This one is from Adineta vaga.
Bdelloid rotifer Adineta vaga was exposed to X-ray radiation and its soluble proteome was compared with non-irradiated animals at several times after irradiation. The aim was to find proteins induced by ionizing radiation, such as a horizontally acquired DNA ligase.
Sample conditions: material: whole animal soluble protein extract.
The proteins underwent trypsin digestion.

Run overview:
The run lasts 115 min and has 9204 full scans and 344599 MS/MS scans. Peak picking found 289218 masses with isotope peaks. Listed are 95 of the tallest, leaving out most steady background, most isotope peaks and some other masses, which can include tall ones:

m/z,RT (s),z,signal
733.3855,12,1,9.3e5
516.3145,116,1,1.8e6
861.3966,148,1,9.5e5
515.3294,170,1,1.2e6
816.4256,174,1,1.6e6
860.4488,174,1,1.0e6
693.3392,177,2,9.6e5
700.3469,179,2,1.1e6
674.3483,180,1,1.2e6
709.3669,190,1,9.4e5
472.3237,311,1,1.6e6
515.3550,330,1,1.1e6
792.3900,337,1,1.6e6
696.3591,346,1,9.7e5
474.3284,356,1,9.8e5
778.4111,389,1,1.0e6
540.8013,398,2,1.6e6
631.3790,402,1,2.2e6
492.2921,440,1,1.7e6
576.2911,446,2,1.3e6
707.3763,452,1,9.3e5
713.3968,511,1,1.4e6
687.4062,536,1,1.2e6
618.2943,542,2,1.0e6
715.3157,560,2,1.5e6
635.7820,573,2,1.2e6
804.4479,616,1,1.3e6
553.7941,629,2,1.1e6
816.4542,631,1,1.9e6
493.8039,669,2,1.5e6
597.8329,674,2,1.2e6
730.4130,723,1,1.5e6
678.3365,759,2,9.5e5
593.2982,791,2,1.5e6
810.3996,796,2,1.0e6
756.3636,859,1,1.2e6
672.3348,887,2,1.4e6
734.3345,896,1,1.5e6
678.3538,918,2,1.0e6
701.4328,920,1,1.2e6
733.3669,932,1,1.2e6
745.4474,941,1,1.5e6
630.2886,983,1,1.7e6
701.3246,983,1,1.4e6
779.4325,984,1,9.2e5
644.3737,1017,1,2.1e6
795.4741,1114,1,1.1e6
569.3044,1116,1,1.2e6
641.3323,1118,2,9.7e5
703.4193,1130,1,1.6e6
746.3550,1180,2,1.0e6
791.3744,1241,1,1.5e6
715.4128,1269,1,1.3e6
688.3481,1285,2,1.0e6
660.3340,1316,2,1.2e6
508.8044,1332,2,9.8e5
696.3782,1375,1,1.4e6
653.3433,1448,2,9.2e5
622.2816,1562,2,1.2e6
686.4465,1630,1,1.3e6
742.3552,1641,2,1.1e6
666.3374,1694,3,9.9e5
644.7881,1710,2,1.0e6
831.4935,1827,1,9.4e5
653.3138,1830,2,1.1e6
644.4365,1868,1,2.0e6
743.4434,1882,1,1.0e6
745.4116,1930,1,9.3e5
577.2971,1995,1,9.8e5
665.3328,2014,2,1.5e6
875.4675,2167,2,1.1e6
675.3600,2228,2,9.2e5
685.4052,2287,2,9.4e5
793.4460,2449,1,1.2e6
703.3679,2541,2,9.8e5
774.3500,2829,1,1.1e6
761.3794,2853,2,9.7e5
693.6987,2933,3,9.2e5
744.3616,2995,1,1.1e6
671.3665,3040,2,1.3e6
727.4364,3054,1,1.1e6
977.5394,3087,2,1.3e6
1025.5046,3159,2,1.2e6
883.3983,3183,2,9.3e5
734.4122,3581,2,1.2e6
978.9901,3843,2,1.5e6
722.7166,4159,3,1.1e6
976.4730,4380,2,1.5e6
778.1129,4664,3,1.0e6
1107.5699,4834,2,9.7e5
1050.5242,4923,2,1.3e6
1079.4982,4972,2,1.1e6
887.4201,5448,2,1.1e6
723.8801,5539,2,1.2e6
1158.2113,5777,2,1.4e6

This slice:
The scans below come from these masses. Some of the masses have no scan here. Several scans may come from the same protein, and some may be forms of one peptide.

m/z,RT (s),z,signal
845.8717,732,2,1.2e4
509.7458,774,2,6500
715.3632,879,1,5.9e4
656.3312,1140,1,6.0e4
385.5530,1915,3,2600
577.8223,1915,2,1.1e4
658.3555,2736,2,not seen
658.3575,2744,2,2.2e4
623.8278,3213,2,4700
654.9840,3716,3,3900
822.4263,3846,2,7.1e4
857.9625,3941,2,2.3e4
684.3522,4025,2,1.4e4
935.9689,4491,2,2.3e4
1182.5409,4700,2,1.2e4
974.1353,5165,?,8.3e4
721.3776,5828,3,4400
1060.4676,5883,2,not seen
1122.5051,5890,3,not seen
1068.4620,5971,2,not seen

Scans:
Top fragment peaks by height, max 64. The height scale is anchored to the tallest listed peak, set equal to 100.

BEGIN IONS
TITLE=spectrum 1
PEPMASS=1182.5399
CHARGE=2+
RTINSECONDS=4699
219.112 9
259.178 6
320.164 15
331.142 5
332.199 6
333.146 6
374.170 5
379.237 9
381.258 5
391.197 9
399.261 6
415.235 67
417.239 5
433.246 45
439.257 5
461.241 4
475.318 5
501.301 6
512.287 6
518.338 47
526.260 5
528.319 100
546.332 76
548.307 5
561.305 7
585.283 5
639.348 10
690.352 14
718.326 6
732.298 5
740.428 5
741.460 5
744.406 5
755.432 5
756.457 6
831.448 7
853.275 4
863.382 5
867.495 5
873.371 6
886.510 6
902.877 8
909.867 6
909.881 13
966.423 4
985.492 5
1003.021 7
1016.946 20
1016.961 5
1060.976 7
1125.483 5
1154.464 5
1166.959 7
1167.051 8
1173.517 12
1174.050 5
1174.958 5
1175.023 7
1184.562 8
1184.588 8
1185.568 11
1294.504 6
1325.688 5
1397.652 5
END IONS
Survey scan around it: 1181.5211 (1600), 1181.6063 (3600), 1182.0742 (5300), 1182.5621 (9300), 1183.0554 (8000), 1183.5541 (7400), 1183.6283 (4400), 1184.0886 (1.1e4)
Best match: FAITIPIEGEEDEDDEGISER, fairly confident, 90%
Fragment ions: 391.197 y3 | 561.305 y5 | 690.352 y6 | 909.881 y16++ | 966.423 y17++ | 1016.946 y18++ | 219.112 b2 | 332.199 b3 | 433.246 b4 | 546.332 b5 | 756.457 b7 | 374.170 y3-NH3 | 415.235 b4-H2O | 528.319 b5-H2O | 867.495 b8-H2O | 518.338 a5 | 1173.517 precursor-H2O++ | 1174.050 precursor-NH3++ | 399.261 int. AITI

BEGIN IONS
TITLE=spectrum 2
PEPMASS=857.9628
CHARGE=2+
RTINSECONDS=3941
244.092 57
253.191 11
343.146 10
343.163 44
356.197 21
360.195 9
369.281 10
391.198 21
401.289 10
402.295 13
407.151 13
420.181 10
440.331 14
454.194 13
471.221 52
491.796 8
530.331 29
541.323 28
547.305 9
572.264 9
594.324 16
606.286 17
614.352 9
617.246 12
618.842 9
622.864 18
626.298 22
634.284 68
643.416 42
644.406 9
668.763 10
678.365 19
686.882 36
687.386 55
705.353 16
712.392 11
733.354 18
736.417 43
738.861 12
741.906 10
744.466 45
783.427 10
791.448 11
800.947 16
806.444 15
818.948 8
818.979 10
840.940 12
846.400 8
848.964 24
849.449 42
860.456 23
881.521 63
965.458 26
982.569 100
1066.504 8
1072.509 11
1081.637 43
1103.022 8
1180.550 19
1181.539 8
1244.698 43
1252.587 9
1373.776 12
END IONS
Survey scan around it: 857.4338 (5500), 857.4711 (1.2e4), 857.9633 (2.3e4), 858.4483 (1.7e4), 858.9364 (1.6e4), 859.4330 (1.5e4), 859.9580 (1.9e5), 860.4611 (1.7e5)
Best match: DQVQYVTHTIELIR, confident, 99%
Fragment ions: 401.289 y3 | 530.331 y4 | 643.416 y5 | 744.466 y6 | 881.521 y7 | 982.569 y8 | 491.796 y8++ | 1081.637 y9 | 541.323 y9++ | 1244.698 y10 | 686.882 y11++ | 736.417 y12++ | 244.092 b2 | 343.163 b3 | 471.221 b4 | 634.284 b5 | 733.354 b6 | 1072.509 b9 | 678.365 y11-NH3++ | 791.448 y13-H2O++ | 454.194 b4-NH3 | 705.353 b12-H2O++ | 606.286 a5 | 848.964 precursor-H2O++ | 849.449 precursor-NH3++ | 356.197 int. QVQ | 391.198 int. VQY | 687.386 y11++ isotope

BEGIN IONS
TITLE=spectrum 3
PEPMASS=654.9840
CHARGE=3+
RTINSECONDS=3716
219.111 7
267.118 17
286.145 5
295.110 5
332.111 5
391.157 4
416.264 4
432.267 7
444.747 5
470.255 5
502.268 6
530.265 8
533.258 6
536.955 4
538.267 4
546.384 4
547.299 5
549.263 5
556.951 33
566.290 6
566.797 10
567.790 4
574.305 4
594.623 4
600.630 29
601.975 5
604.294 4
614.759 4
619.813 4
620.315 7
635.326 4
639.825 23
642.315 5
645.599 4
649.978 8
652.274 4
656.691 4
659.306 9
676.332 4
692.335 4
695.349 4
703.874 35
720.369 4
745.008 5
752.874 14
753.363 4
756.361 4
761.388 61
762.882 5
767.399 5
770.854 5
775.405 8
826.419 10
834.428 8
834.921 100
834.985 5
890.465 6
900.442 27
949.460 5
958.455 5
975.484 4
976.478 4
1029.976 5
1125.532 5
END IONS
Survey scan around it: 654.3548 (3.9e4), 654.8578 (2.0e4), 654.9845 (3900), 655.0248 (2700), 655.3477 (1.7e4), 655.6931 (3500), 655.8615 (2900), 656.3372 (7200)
Best match: YMFDKFNEIVEDTRR, confident, 99%
Fragment ions: 432.267 y3 | 547.299 y4 | 676.332 y5 | 775.405 y6 | 444.747 y7++ | 566.290 y9++ | 639.825 y10++ | 703.874 y11++ | 761.388 y12++ | 834.921 y13++ | 556.951 y13+++ | 900.442 y14++ | 600.630 y14+++ | 295.110 b2 | 530.265 y4-NH3 | 659.306 y5-NH3 | 752.874 y12-NH3++ | 267.118 a2 | 538.267 int. FDKF

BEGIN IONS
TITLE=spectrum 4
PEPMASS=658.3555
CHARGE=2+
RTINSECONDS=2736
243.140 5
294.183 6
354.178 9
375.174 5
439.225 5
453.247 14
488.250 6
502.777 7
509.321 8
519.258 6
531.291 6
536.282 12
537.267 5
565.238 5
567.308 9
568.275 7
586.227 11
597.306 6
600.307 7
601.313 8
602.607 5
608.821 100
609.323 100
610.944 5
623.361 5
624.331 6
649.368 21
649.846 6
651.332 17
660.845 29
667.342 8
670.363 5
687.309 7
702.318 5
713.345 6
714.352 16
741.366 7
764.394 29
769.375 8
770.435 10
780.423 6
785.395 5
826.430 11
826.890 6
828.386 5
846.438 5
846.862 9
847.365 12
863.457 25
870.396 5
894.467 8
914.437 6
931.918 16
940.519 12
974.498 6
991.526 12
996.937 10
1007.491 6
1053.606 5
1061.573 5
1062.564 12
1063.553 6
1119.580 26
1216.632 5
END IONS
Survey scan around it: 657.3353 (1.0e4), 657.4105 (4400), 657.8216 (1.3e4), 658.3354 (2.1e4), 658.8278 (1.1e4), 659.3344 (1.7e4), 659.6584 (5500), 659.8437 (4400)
Best match: VPGAQVDINQFK, confident, 99%
Fragment ions: 294.183 y2 | 536.282 y4 | 649.368 y5 | 764.394 y6 | 863.457 y7 | 991.526 y8 | 1062.564 y9 | 1119.580 y10 | 1216.632 y11 | 608.821 y11++ | 453.247 b5 | 667.342 b7 | 780.423 b8 | 894.467 b9 | 519.258 y4-NH3 | 846.438 y7-NH3 | 974.498 y8-NH3 | 600.307 y11-NH3++ | 649.846 precursor-NH3++ | 354.178 int. PGAQ | 568.275 int. PGAQVD | 609.323 y11++ isotope

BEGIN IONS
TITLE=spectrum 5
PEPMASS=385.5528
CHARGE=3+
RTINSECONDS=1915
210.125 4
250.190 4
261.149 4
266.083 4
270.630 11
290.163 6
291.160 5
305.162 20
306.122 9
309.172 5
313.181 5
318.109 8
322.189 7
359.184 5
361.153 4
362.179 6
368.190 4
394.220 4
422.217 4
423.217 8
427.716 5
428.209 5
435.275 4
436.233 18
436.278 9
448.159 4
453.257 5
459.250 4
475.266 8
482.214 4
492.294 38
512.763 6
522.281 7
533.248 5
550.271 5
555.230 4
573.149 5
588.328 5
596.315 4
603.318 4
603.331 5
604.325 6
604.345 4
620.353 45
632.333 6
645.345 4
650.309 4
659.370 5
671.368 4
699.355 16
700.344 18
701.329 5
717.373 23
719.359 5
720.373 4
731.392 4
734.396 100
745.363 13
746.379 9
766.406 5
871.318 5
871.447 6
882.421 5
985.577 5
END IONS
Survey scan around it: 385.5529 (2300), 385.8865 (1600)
Best match: LGLHNQGIFR, confident, 99%
Fragment ions: 322.189 y2 | 435.275 y3 | 492.294 y4 | 620.353 y5 | 734.396 y6 | 871.447 y7 | 436.233 y7++ | 720.373 b7 | 305.162 y2-NH3 | 475.266 y4-NH3 | 603.331 y5-NH3 | 717.373 y6-NH3 | 359.184 y6-NH3++ | 427.716 y7-NH3++ | 512.763 y9-NH3++ | 645.345 b6-H2O | 422.217 int. GLHN

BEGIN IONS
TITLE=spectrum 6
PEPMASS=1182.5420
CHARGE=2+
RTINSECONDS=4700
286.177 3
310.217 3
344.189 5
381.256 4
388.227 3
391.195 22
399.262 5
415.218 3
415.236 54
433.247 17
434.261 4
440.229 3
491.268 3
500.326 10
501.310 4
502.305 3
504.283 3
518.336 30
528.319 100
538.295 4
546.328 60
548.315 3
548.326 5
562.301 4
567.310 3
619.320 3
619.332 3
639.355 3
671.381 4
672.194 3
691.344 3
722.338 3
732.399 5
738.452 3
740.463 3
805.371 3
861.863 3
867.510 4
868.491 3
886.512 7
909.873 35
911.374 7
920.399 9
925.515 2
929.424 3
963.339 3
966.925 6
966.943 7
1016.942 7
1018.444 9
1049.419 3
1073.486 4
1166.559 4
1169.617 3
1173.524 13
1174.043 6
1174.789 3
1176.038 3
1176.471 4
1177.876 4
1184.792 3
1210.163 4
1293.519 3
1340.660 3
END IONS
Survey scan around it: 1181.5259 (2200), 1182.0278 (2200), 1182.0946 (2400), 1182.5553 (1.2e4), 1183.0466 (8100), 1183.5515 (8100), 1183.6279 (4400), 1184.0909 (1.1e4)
The same precursor as scan 1 and at about the same time. Recurring here: scan 1's b4, b5, y3, y16++ and y18++.
Best match: FAITIPIEGEEDEDDEGISER, confident, 99%
Fragment ions: 391.195 y3 | 504.283 y4 | 805.371 y7 | 920.399 y8 | 1049.419 y9 | 1293.519 y11 | 909.873 y16++ | 1016.942 y18++ | 1073.486 y19++ | 433.247 b4 | 546.328 b5 | 415.236 b4-H2O | 528.319 b5-H2O | 738.452 b7-H2O | 867.510 b8-H2O | 518.336 a5 | 1173.524 precursor-H2O++ | 1174.043 precursor-NH3++ | 286.177 int. AIT | 399.262 int. AITI

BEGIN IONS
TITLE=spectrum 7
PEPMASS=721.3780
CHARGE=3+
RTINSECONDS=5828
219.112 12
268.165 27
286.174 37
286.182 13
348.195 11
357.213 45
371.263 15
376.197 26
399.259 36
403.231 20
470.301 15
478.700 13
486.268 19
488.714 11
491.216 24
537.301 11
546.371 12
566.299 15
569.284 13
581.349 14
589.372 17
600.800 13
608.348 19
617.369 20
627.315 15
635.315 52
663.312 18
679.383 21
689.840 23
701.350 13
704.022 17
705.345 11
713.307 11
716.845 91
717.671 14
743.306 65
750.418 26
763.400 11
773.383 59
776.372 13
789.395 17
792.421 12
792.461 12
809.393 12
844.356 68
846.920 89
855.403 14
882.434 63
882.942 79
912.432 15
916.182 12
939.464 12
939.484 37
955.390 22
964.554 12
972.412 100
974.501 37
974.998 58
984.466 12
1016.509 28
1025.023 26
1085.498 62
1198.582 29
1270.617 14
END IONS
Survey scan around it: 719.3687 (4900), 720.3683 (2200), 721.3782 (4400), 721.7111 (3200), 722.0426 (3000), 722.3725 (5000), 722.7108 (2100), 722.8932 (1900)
Best match: LTALAFAFFDGYRSKQQAK, leaning, 75%
Fragment ions: 773.383 y13++ | 846.920 y14++ | 882.434 y15++ | 974.501 y17++ | 1025.023 y18++ | 286.174 b3 | 399.259 b4 | 470.301 b5 | 617.369 b6 | 1016.509 y18-NH3++ | 268.165 b3-H2O | 371.263 a4 | 357.213 int. TALA | 403.231 int. ALAF | 882.942 y15++ isotope | 974.998 y17++ isotope

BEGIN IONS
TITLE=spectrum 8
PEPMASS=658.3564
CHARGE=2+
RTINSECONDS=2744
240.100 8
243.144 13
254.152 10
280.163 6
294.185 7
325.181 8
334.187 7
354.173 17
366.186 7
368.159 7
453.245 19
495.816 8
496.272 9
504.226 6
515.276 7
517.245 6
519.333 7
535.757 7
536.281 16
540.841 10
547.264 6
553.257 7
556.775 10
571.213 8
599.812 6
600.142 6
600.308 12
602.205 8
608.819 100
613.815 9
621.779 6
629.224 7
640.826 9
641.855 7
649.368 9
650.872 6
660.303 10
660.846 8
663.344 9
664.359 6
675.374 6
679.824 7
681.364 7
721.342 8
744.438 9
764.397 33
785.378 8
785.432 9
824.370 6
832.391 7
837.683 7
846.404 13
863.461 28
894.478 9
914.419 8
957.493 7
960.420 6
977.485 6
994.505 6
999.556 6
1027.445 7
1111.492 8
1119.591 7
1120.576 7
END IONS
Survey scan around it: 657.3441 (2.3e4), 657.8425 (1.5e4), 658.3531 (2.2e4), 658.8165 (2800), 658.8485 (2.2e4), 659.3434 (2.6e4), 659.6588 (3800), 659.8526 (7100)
The same precursor as scan 4 and at about the same time. Recurring here: that scan's b9, y2, y4, y5, y6, y7, y10 and y11++.
Best match: VPGAQVDINQFK, confident, 99%
Fragment ions: 294.185 y2 | 536.281 y4 | 649.368 y5 | 764.397 y6 | 863.461 y7 | 496.272 y8++ | 1119.591 y10 | 608.819 y11++ | 254.152 b3 | 453.245 b5 | 894.478 b9 | 599.812 y11-H2O++ | 600.308 y11-NH3++

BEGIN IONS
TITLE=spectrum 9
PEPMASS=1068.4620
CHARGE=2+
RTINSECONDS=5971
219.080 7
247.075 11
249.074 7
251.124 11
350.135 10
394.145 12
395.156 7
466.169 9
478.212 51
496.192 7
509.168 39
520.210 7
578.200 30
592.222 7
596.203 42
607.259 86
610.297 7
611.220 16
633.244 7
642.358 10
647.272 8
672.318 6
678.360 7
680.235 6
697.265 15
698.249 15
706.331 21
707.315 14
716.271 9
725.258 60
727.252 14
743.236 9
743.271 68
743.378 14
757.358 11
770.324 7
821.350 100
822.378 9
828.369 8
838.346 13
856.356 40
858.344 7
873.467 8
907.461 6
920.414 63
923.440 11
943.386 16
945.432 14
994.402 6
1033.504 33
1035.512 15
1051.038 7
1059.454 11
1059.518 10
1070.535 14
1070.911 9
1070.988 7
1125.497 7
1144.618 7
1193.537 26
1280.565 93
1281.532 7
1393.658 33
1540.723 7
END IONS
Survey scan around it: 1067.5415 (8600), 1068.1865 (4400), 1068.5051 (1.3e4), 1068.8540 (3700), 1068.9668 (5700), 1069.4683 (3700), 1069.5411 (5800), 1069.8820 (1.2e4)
Best match: DMFDSFISC[Carbamidomethyl]IVDVESEDK, confident, 99%
Fragment ions: 478.212 y4 | 607.259 y5 | 706.331 y6 | 821.350 y7 | 920.414 y8 | 1033.504 y9 | 1193.537 y10 | 1280.565 y11 | 1393.658 y12 | 1540.723 y13 | 945.432 y16++ | 247.075 b2 | 394.145 b3 | 509.168 b4 | 596.203 b5 | 743.271 b6 | 856.356 b7 | 943.386 b8 | 578.200 b5-H2O | 725.258 b6-H2O | 838.346 b7-H2O | 219.080 a2 | 1059.454 precursor-H2O++ | 350.135 int. FDS

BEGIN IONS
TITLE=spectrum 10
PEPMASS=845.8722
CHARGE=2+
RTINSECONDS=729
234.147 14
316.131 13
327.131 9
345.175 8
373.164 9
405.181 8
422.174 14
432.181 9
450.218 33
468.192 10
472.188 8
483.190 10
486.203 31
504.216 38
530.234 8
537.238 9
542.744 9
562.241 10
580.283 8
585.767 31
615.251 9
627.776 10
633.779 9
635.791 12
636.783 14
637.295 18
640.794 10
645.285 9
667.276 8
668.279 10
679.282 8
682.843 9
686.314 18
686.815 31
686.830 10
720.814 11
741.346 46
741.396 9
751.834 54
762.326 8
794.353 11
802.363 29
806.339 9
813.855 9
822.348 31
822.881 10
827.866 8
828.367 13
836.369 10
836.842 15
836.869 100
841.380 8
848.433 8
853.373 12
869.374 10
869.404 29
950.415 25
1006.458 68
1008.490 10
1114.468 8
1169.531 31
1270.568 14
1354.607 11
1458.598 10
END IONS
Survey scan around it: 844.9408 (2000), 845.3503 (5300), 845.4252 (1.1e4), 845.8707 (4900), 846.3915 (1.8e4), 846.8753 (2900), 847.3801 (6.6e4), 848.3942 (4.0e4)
Best match: STMTTYHQYQSESK, confident, 99%
Fragment ions: 234.147 y2 | 450.218 y4 | 741.346 y6 | 869.404 y7 | 1006.458 y8 | 1169.531 y9 | 1270.568 y10 | 635.791 y10++ | 686.314 y11++ | 751.834 y12++ | 802.363 y13++ | 822.348 b7 | 950.415 b8 | 345.175 y3-H2O | 1354.607 y11-NH3 | 504.216 b5-H2O | 667.276 b6-H2O | 794.353 a7 | 836.869 precursor-H2O++ | 530.234 int. TYHQ

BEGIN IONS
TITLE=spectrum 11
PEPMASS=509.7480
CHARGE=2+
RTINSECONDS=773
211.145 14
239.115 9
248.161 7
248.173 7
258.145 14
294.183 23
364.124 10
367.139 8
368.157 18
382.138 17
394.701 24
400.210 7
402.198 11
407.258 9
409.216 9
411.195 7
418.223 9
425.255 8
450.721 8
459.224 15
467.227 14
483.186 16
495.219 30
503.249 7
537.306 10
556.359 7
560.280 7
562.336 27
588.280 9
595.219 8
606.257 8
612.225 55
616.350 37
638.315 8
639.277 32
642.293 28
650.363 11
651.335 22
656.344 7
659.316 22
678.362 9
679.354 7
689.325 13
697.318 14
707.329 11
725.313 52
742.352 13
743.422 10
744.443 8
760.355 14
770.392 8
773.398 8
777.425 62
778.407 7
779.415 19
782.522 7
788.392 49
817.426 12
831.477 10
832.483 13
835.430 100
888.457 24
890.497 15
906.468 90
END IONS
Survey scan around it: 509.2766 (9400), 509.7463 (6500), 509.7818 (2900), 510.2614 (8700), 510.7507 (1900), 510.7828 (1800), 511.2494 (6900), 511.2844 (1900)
Best match: TEHDEIFK, confident, 99%
Fragment ions: 294.183 y2 | 407.258 y3 | 651.335 y5 | 788.392 y6 | 394.701 y6++ | 459.224 y7++ | 368.157 b3 | 483.186 b4 | 612.225 b5 | 725.313 b6 | 770.392 y6-H2O | 697.318 a6 | 364.124 int. EHD-H2O | 382.138 int. EHD | 495.219 int. HDEI

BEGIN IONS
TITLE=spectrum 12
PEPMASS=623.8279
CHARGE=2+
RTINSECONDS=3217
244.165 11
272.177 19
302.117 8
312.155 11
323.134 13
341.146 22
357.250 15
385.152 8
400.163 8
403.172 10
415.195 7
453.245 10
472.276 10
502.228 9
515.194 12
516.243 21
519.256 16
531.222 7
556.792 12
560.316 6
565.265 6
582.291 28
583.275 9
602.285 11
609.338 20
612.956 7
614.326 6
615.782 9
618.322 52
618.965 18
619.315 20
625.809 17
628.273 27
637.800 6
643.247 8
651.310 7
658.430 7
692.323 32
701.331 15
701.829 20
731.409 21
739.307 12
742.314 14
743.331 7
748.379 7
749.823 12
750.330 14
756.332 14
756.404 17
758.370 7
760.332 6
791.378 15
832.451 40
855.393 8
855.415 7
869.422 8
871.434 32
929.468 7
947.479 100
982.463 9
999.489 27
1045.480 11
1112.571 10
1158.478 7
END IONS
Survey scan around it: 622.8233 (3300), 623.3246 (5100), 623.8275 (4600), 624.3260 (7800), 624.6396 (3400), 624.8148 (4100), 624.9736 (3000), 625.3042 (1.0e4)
Best match: LWDTIVQDTR, confident, 99%
Fragment ions: 519.256 y4 | 618.322 y5 | 731.409 y6 | 832.451 y7 | 947.479 y8 | 415.195 b3 | 516.243 b4 | 502.228 y4-NH3 | 929.468 y8-H2O | 272.177 a2

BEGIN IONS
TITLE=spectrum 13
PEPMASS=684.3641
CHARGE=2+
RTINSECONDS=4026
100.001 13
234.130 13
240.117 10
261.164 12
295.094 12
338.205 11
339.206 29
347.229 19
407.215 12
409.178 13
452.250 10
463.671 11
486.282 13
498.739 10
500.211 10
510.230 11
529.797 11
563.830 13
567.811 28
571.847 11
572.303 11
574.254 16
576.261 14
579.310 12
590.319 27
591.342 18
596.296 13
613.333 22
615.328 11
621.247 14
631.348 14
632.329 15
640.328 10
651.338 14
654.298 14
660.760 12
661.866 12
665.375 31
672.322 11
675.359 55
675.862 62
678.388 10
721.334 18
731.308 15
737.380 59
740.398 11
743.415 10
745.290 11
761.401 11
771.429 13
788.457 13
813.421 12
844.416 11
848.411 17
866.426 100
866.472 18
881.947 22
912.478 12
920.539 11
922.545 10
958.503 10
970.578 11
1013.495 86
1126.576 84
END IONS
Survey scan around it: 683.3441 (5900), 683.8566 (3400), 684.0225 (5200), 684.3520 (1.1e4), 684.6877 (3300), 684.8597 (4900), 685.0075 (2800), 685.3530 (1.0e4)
Best match: QILFEFDQTVK, confident, 99%
Fragment ions: 347.229 y3 | 590.319 y5 | 737.380 y6 | 866.426 y7 | 1013.495 y8 | 1126.576 y9 | 631.348 b5 | 572.303 y5-H2O | 848.411 y7-H2O | 498.739 y8-NH3++ | 338.205 b3-NH3 | 613.333 b5-H2O | 675.359 precursor-H2O++ | 675.862 precursor-H2O++ isotope

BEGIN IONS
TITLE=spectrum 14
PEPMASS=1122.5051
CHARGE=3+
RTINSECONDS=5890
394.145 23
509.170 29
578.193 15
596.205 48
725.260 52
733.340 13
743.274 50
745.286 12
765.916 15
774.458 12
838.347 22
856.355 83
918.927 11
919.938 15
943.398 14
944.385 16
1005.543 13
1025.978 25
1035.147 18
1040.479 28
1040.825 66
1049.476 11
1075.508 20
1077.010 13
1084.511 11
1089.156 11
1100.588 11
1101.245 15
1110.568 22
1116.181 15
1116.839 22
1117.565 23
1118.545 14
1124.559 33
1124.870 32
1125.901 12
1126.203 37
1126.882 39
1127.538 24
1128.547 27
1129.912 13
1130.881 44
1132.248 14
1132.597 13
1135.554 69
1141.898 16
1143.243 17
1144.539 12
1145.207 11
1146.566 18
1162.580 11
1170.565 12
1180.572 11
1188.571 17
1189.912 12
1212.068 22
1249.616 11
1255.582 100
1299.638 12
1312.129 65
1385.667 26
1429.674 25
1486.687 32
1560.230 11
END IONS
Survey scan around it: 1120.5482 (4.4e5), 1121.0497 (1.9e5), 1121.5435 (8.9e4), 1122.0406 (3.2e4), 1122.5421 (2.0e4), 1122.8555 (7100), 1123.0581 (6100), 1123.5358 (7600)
Relative to scan 9, this peptide measures about 1229.58 Da heavier. Shared peaks include scan 9's b3, b4, b5, b6, b7 and b8. Moved by the same mass, divided by the ion's charge: that scan's y16++ to 1560.230 (y26++ here).
Best match: DMFDSFISC[Carbamidomethyl]IVDVESEDKC[Carbamidomethyl]VENLC[Carbamidomethyl]QVVK, fairly confident, 90%
Fragment ions: 918.927 y15++ | 1025.978 y17++ | 1075.508 y18++ | 1212.068 y20++ | 1255.582 y21++ | 1312.129 y22++ | 1385.667 y23++ | 1486.687 y25++ | 1560.230 y26++ | 394.145 b3 | 509.170 b4 | 596.205 b5 | 743.274 b6 | 856.355 b7 | 943.398 b8 | 578.193 b5-H2O | 725.260 b6-H2O | 838.347 b7-H2O | 1116.839 precursor-NH3+++

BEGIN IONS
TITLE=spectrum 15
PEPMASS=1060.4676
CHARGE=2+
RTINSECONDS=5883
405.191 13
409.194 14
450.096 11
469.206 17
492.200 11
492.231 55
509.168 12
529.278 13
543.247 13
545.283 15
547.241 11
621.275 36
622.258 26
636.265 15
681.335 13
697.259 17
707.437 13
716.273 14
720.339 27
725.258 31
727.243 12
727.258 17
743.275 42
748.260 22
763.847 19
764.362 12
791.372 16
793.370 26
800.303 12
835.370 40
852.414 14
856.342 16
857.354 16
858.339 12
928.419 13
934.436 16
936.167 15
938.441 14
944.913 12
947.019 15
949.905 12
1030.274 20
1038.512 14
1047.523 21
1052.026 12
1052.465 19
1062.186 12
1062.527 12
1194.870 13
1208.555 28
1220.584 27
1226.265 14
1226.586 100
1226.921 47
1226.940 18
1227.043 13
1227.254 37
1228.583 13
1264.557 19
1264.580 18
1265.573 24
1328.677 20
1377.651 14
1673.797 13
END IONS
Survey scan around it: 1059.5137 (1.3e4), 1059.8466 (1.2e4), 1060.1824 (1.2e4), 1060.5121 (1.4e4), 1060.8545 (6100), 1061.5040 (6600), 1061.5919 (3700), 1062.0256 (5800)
Best match: DMFDSFIGC[Carbamidomethyl]IVDVESEEK, confident, 99%
Fragment ions: 405.191 y3 | 492.231 y4 | 621.275 y5 | 720.339 y6 | 835.370 y7 | 934.436 y8 | 1047.523 y9 | 1264.580 y11 | 1377.651 y12 | 509.168 b4 | 743.275 b6 | 856.342 b7 | 928.419 y16-H2O++ | 725.258 b6-H2O | 1265.573 y11 isotope

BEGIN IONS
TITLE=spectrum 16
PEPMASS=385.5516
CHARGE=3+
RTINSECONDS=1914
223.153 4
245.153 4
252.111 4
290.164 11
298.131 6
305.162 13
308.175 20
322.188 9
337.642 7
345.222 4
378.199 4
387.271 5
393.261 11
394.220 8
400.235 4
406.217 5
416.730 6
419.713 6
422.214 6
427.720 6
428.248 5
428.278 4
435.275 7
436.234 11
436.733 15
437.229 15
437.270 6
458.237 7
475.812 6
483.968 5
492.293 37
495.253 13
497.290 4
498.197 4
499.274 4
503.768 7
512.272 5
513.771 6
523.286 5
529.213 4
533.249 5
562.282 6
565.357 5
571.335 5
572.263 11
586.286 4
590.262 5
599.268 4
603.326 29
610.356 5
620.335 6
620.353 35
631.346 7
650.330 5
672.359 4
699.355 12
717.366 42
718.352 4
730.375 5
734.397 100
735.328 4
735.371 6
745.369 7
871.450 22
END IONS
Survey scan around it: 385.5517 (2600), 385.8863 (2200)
Same precursor as scan 5 and at about the same time. Recurring here: that scan's y2, y3, y4, y5, y6, y7 and y7++.
Best match: LGLHNQGIFR, confident, 99%
Fragment ions: 322.188 y2 | 435.275 y3 | 492.293 y4 | 620.353 y5 | 734.397 y6 | 871.450 y7 | 436.234 y7++ | 305.162 y2-NH3 | 603.326 y5-NH3 | 717.366 y6-NH3 | 427.720 y7-NH3++ | 252.111 int. HN | 308.175 int. GLH | 422.214 int. GLHN

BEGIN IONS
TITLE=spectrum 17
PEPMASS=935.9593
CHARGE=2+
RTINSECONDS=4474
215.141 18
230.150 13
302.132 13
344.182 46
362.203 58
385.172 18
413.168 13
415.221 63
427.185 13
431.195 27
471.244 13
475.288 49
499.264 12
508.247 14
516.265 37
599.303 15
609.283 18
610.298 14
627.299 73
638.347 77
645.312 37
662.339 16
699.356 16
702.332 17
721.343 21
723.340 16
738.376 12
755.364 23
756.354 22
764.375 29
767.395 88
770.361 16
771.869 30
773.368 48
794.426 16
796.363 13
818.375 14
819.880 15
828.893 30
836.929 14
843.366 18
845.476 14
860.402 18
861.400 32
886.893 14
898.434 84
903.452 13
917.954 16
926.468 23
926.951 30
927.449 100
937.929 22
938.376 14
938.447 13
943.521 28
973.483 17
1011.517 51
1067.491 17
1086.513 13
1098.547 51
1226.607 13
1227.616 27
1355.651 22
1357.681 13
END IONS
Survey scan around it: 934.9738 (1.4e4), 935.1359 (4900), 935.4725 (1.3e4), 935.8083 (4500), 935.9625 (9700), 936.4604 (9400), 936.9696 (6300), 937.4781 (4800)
Best match: TIEATEQSLMEYINTK, confident, 99%
Fragment ions: 362.203 y3 | 475.288 y4 | 638.347 y5 | 767.395 y6 | 898.434 y7 | 1011.517 y8 | 1098.547 y9 | 1226.607 y10 | 1355.651 y11 | 764.375 y13++ | 828.893 y14++ | 215.141 b2 | 344.182 b3 | 415.221 b4 | 516.265 b5 | 645.312 b6 | 773.368 b7 | 860.402 b8 | 973.483 b9 | 230.150 y2-H2O | 819.880 y14-H2O++ | 627.299 b6-H2O | 755.364 b7-H2O | 843.366 b8-NH3 | 1086.513 b10-H2O | 926.951 precursor-H2O++ | 927.449 precursor-NH3++ | 302.132 int. EAT

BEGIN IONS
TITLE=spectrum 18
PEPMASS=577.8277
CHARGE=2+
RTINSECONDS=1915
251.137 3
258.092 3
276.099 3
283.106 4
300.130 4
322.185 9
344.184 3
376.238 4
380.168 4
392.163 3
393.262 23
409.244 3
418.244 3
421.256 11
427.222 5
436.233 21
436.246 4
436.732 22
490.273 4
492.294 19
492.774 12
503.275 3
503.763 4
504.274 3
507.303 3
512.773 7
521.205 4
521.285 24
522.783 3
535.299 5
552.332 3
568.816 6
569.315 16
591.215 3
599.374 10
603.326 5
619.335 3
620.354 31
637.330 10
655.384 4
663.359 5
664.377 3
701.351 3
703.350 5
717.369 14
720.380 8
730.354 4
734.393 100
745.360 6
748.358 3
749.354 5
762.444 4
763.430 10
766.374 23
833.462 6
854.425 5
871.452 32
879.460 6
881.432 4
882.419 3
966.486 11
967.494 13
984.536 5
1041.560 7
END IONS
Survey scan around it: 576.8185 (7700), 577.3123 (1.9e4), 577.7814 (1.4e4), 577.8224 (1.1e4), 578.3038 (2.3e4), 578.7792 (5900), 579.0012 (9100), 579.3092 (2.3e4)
The same neutral mass as scan 5, at another charge and at about the same time. The peaks in common include that scan's b7, y2, y4, y5, y6, y7 and y7++.
Best match: LGLHNQGIFR, confident, 99%
Fragment ions: 322.185 y2 | 492.294 y4 | 620.354 y5 | 734.393 y6 | 871.452 y7 | 436.233 y7++ | 984.536 y8 | 492.774 y8++ | 1041.560 y9 | 521.285 y9++ | 421.256 b4 | 535.299 b5 | 663.359 b6 | 720.380 b7 | 833.462 b8 | 418.244 y3-NH3 | 603.326 y5-NH3 | 717.369 y6-NH3 | 854.425 y7-NH3 | 512.773 y9-NH3++ | 703.350 b7-NH3 | 393.262 a4 | 507.303 a5 | 568.816 precursor-H2O++ | 569.315 precursor-NH3++ | 300.130 int. NQG | 380.168 int. HNQ | 436.732 y7++ isotope

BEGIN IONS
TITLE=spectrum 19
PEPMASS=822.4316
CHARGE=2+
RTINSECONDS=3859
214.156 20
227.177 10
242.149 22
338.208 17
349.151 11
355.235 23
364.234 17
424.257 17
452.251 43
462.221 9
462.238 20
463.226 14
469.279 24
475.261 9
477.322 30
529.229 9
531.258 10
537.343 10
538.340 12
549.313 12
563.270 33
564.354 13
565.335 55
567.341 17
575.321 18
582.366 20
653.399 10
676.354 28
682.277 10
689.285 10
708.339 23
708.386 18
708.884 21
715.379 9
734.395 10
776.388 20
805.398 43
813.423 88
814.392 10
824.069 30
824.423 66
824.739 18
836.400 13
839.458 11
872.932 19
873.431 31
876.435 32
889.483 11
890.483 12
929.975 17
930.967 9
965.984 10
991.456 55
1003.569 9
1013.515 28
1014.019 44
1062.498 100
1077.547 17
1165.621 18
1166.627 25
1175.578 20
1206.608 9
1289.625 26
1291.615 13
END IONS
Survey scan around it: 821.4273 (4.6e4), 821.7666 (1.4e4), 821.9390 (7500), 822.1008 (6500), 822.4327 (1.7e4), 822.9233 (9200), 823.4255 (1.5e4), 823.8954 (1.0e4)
Best match: no peptide assigned

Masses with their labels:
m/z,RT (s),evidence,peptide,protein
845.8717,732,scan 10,STMTTYHQYQSESK,a variant or close relative of SLIT-ROBO Rho GTPase-activating protein 1 (A0A814L5I7)
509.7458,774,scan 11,TEHDEIFK,SLIT-ROBO Rho GTPase-activating protein 1 (A0A814L5I7)
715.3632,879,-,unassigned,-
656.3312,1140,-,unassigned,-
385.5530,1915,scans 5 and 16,LGLHNQGIFR,SLIT-ROBO Rho GTPase-activating protein 1 (A0A814L5I7)
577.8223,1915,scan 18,LGLHNQGIFR,SLIT-ROBO Rho GTPase-activating protein 1 (A0A814L5I7)
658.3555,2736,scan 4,VPGAQVDINQFK,SLIT-ROBO Rho GTPase-activating protein 1 (A0A814L5I7)
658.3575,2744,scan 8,VPGAQVDINQFK,SLIT-ROBO Rho GTPase-activating protein 1 (A0A814L5I7)
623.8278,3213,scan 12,LWDTIVQDTR,a variant or close relative of SLIT-ROBO Rho GTPase-activating protein 1 (A0A814L5I7)
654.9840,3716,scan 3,YMFDKFNEIVEDTRR,SLIT-ROBO Rho GTPase-activating protein 1 (A0A814L5I7)
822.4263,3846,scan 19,unassigned,-
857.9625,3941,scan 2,DQVQYVTHTIELIR,SLIT-ROBO Rho GTPase-activating protein 1 (A0A814L5I7)
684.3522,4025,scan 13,QILFEFDQTVK,SLIT-ROBO Rho GTPase-activating protein 1 (A0A814L5I7)
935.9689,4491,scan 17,TIEATEQSLMEYINTK,SLIT-ROBO Rho GTPase-activating protein 1 (A0A814L5I7)
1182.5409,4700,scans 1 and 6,FAITIPIEGEEDEDDEGISER,SLIT-ROBO Rho GTPase-activating protein 1 (A0A814L5I7)
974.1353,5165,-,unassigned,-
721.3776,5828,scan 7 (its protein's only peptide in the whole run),LTALAFAFFDGYRSKQQAK (uncertain),"Uncharacterized protein (A0A819IT46), if the peptide is right (rests on one peptide)"
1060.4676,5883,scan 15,DMFDSFIGC[Carbamidomethyl]IVDVESEEK,a variant or close relative of SLIT-ROBO Rho GTPase-activating protein 1 (A0A814L5I7)
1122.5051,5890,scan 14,DMFDSFISC[Carbamidomethyl]IVDVESEDKC[Carbamidomethyl]VENLC[Carbamidomethyl]QVVK,SLIT-ROBO Rho GTPase-activating protein 1 (A0A814L5I7)
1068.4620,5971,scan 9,DMFDSFISC[Carbamidomethyl]IVDVESEDK,SLIT-ROBO Rho GTPase-activating protein 1 (A0A814L5I7)

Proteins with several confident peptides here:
- Scans 1, 2, 3, 4, 5, 6, 8, 9, 10, 11, 12, 13, 14, 15, 16, 17 and 18: 13 peptides of SLIT-ROBO Rho GTPase-activating protein 1 (EDS130_LOCUS17889, A0A814L5I7, Adineta ricciae) or of its close relatives.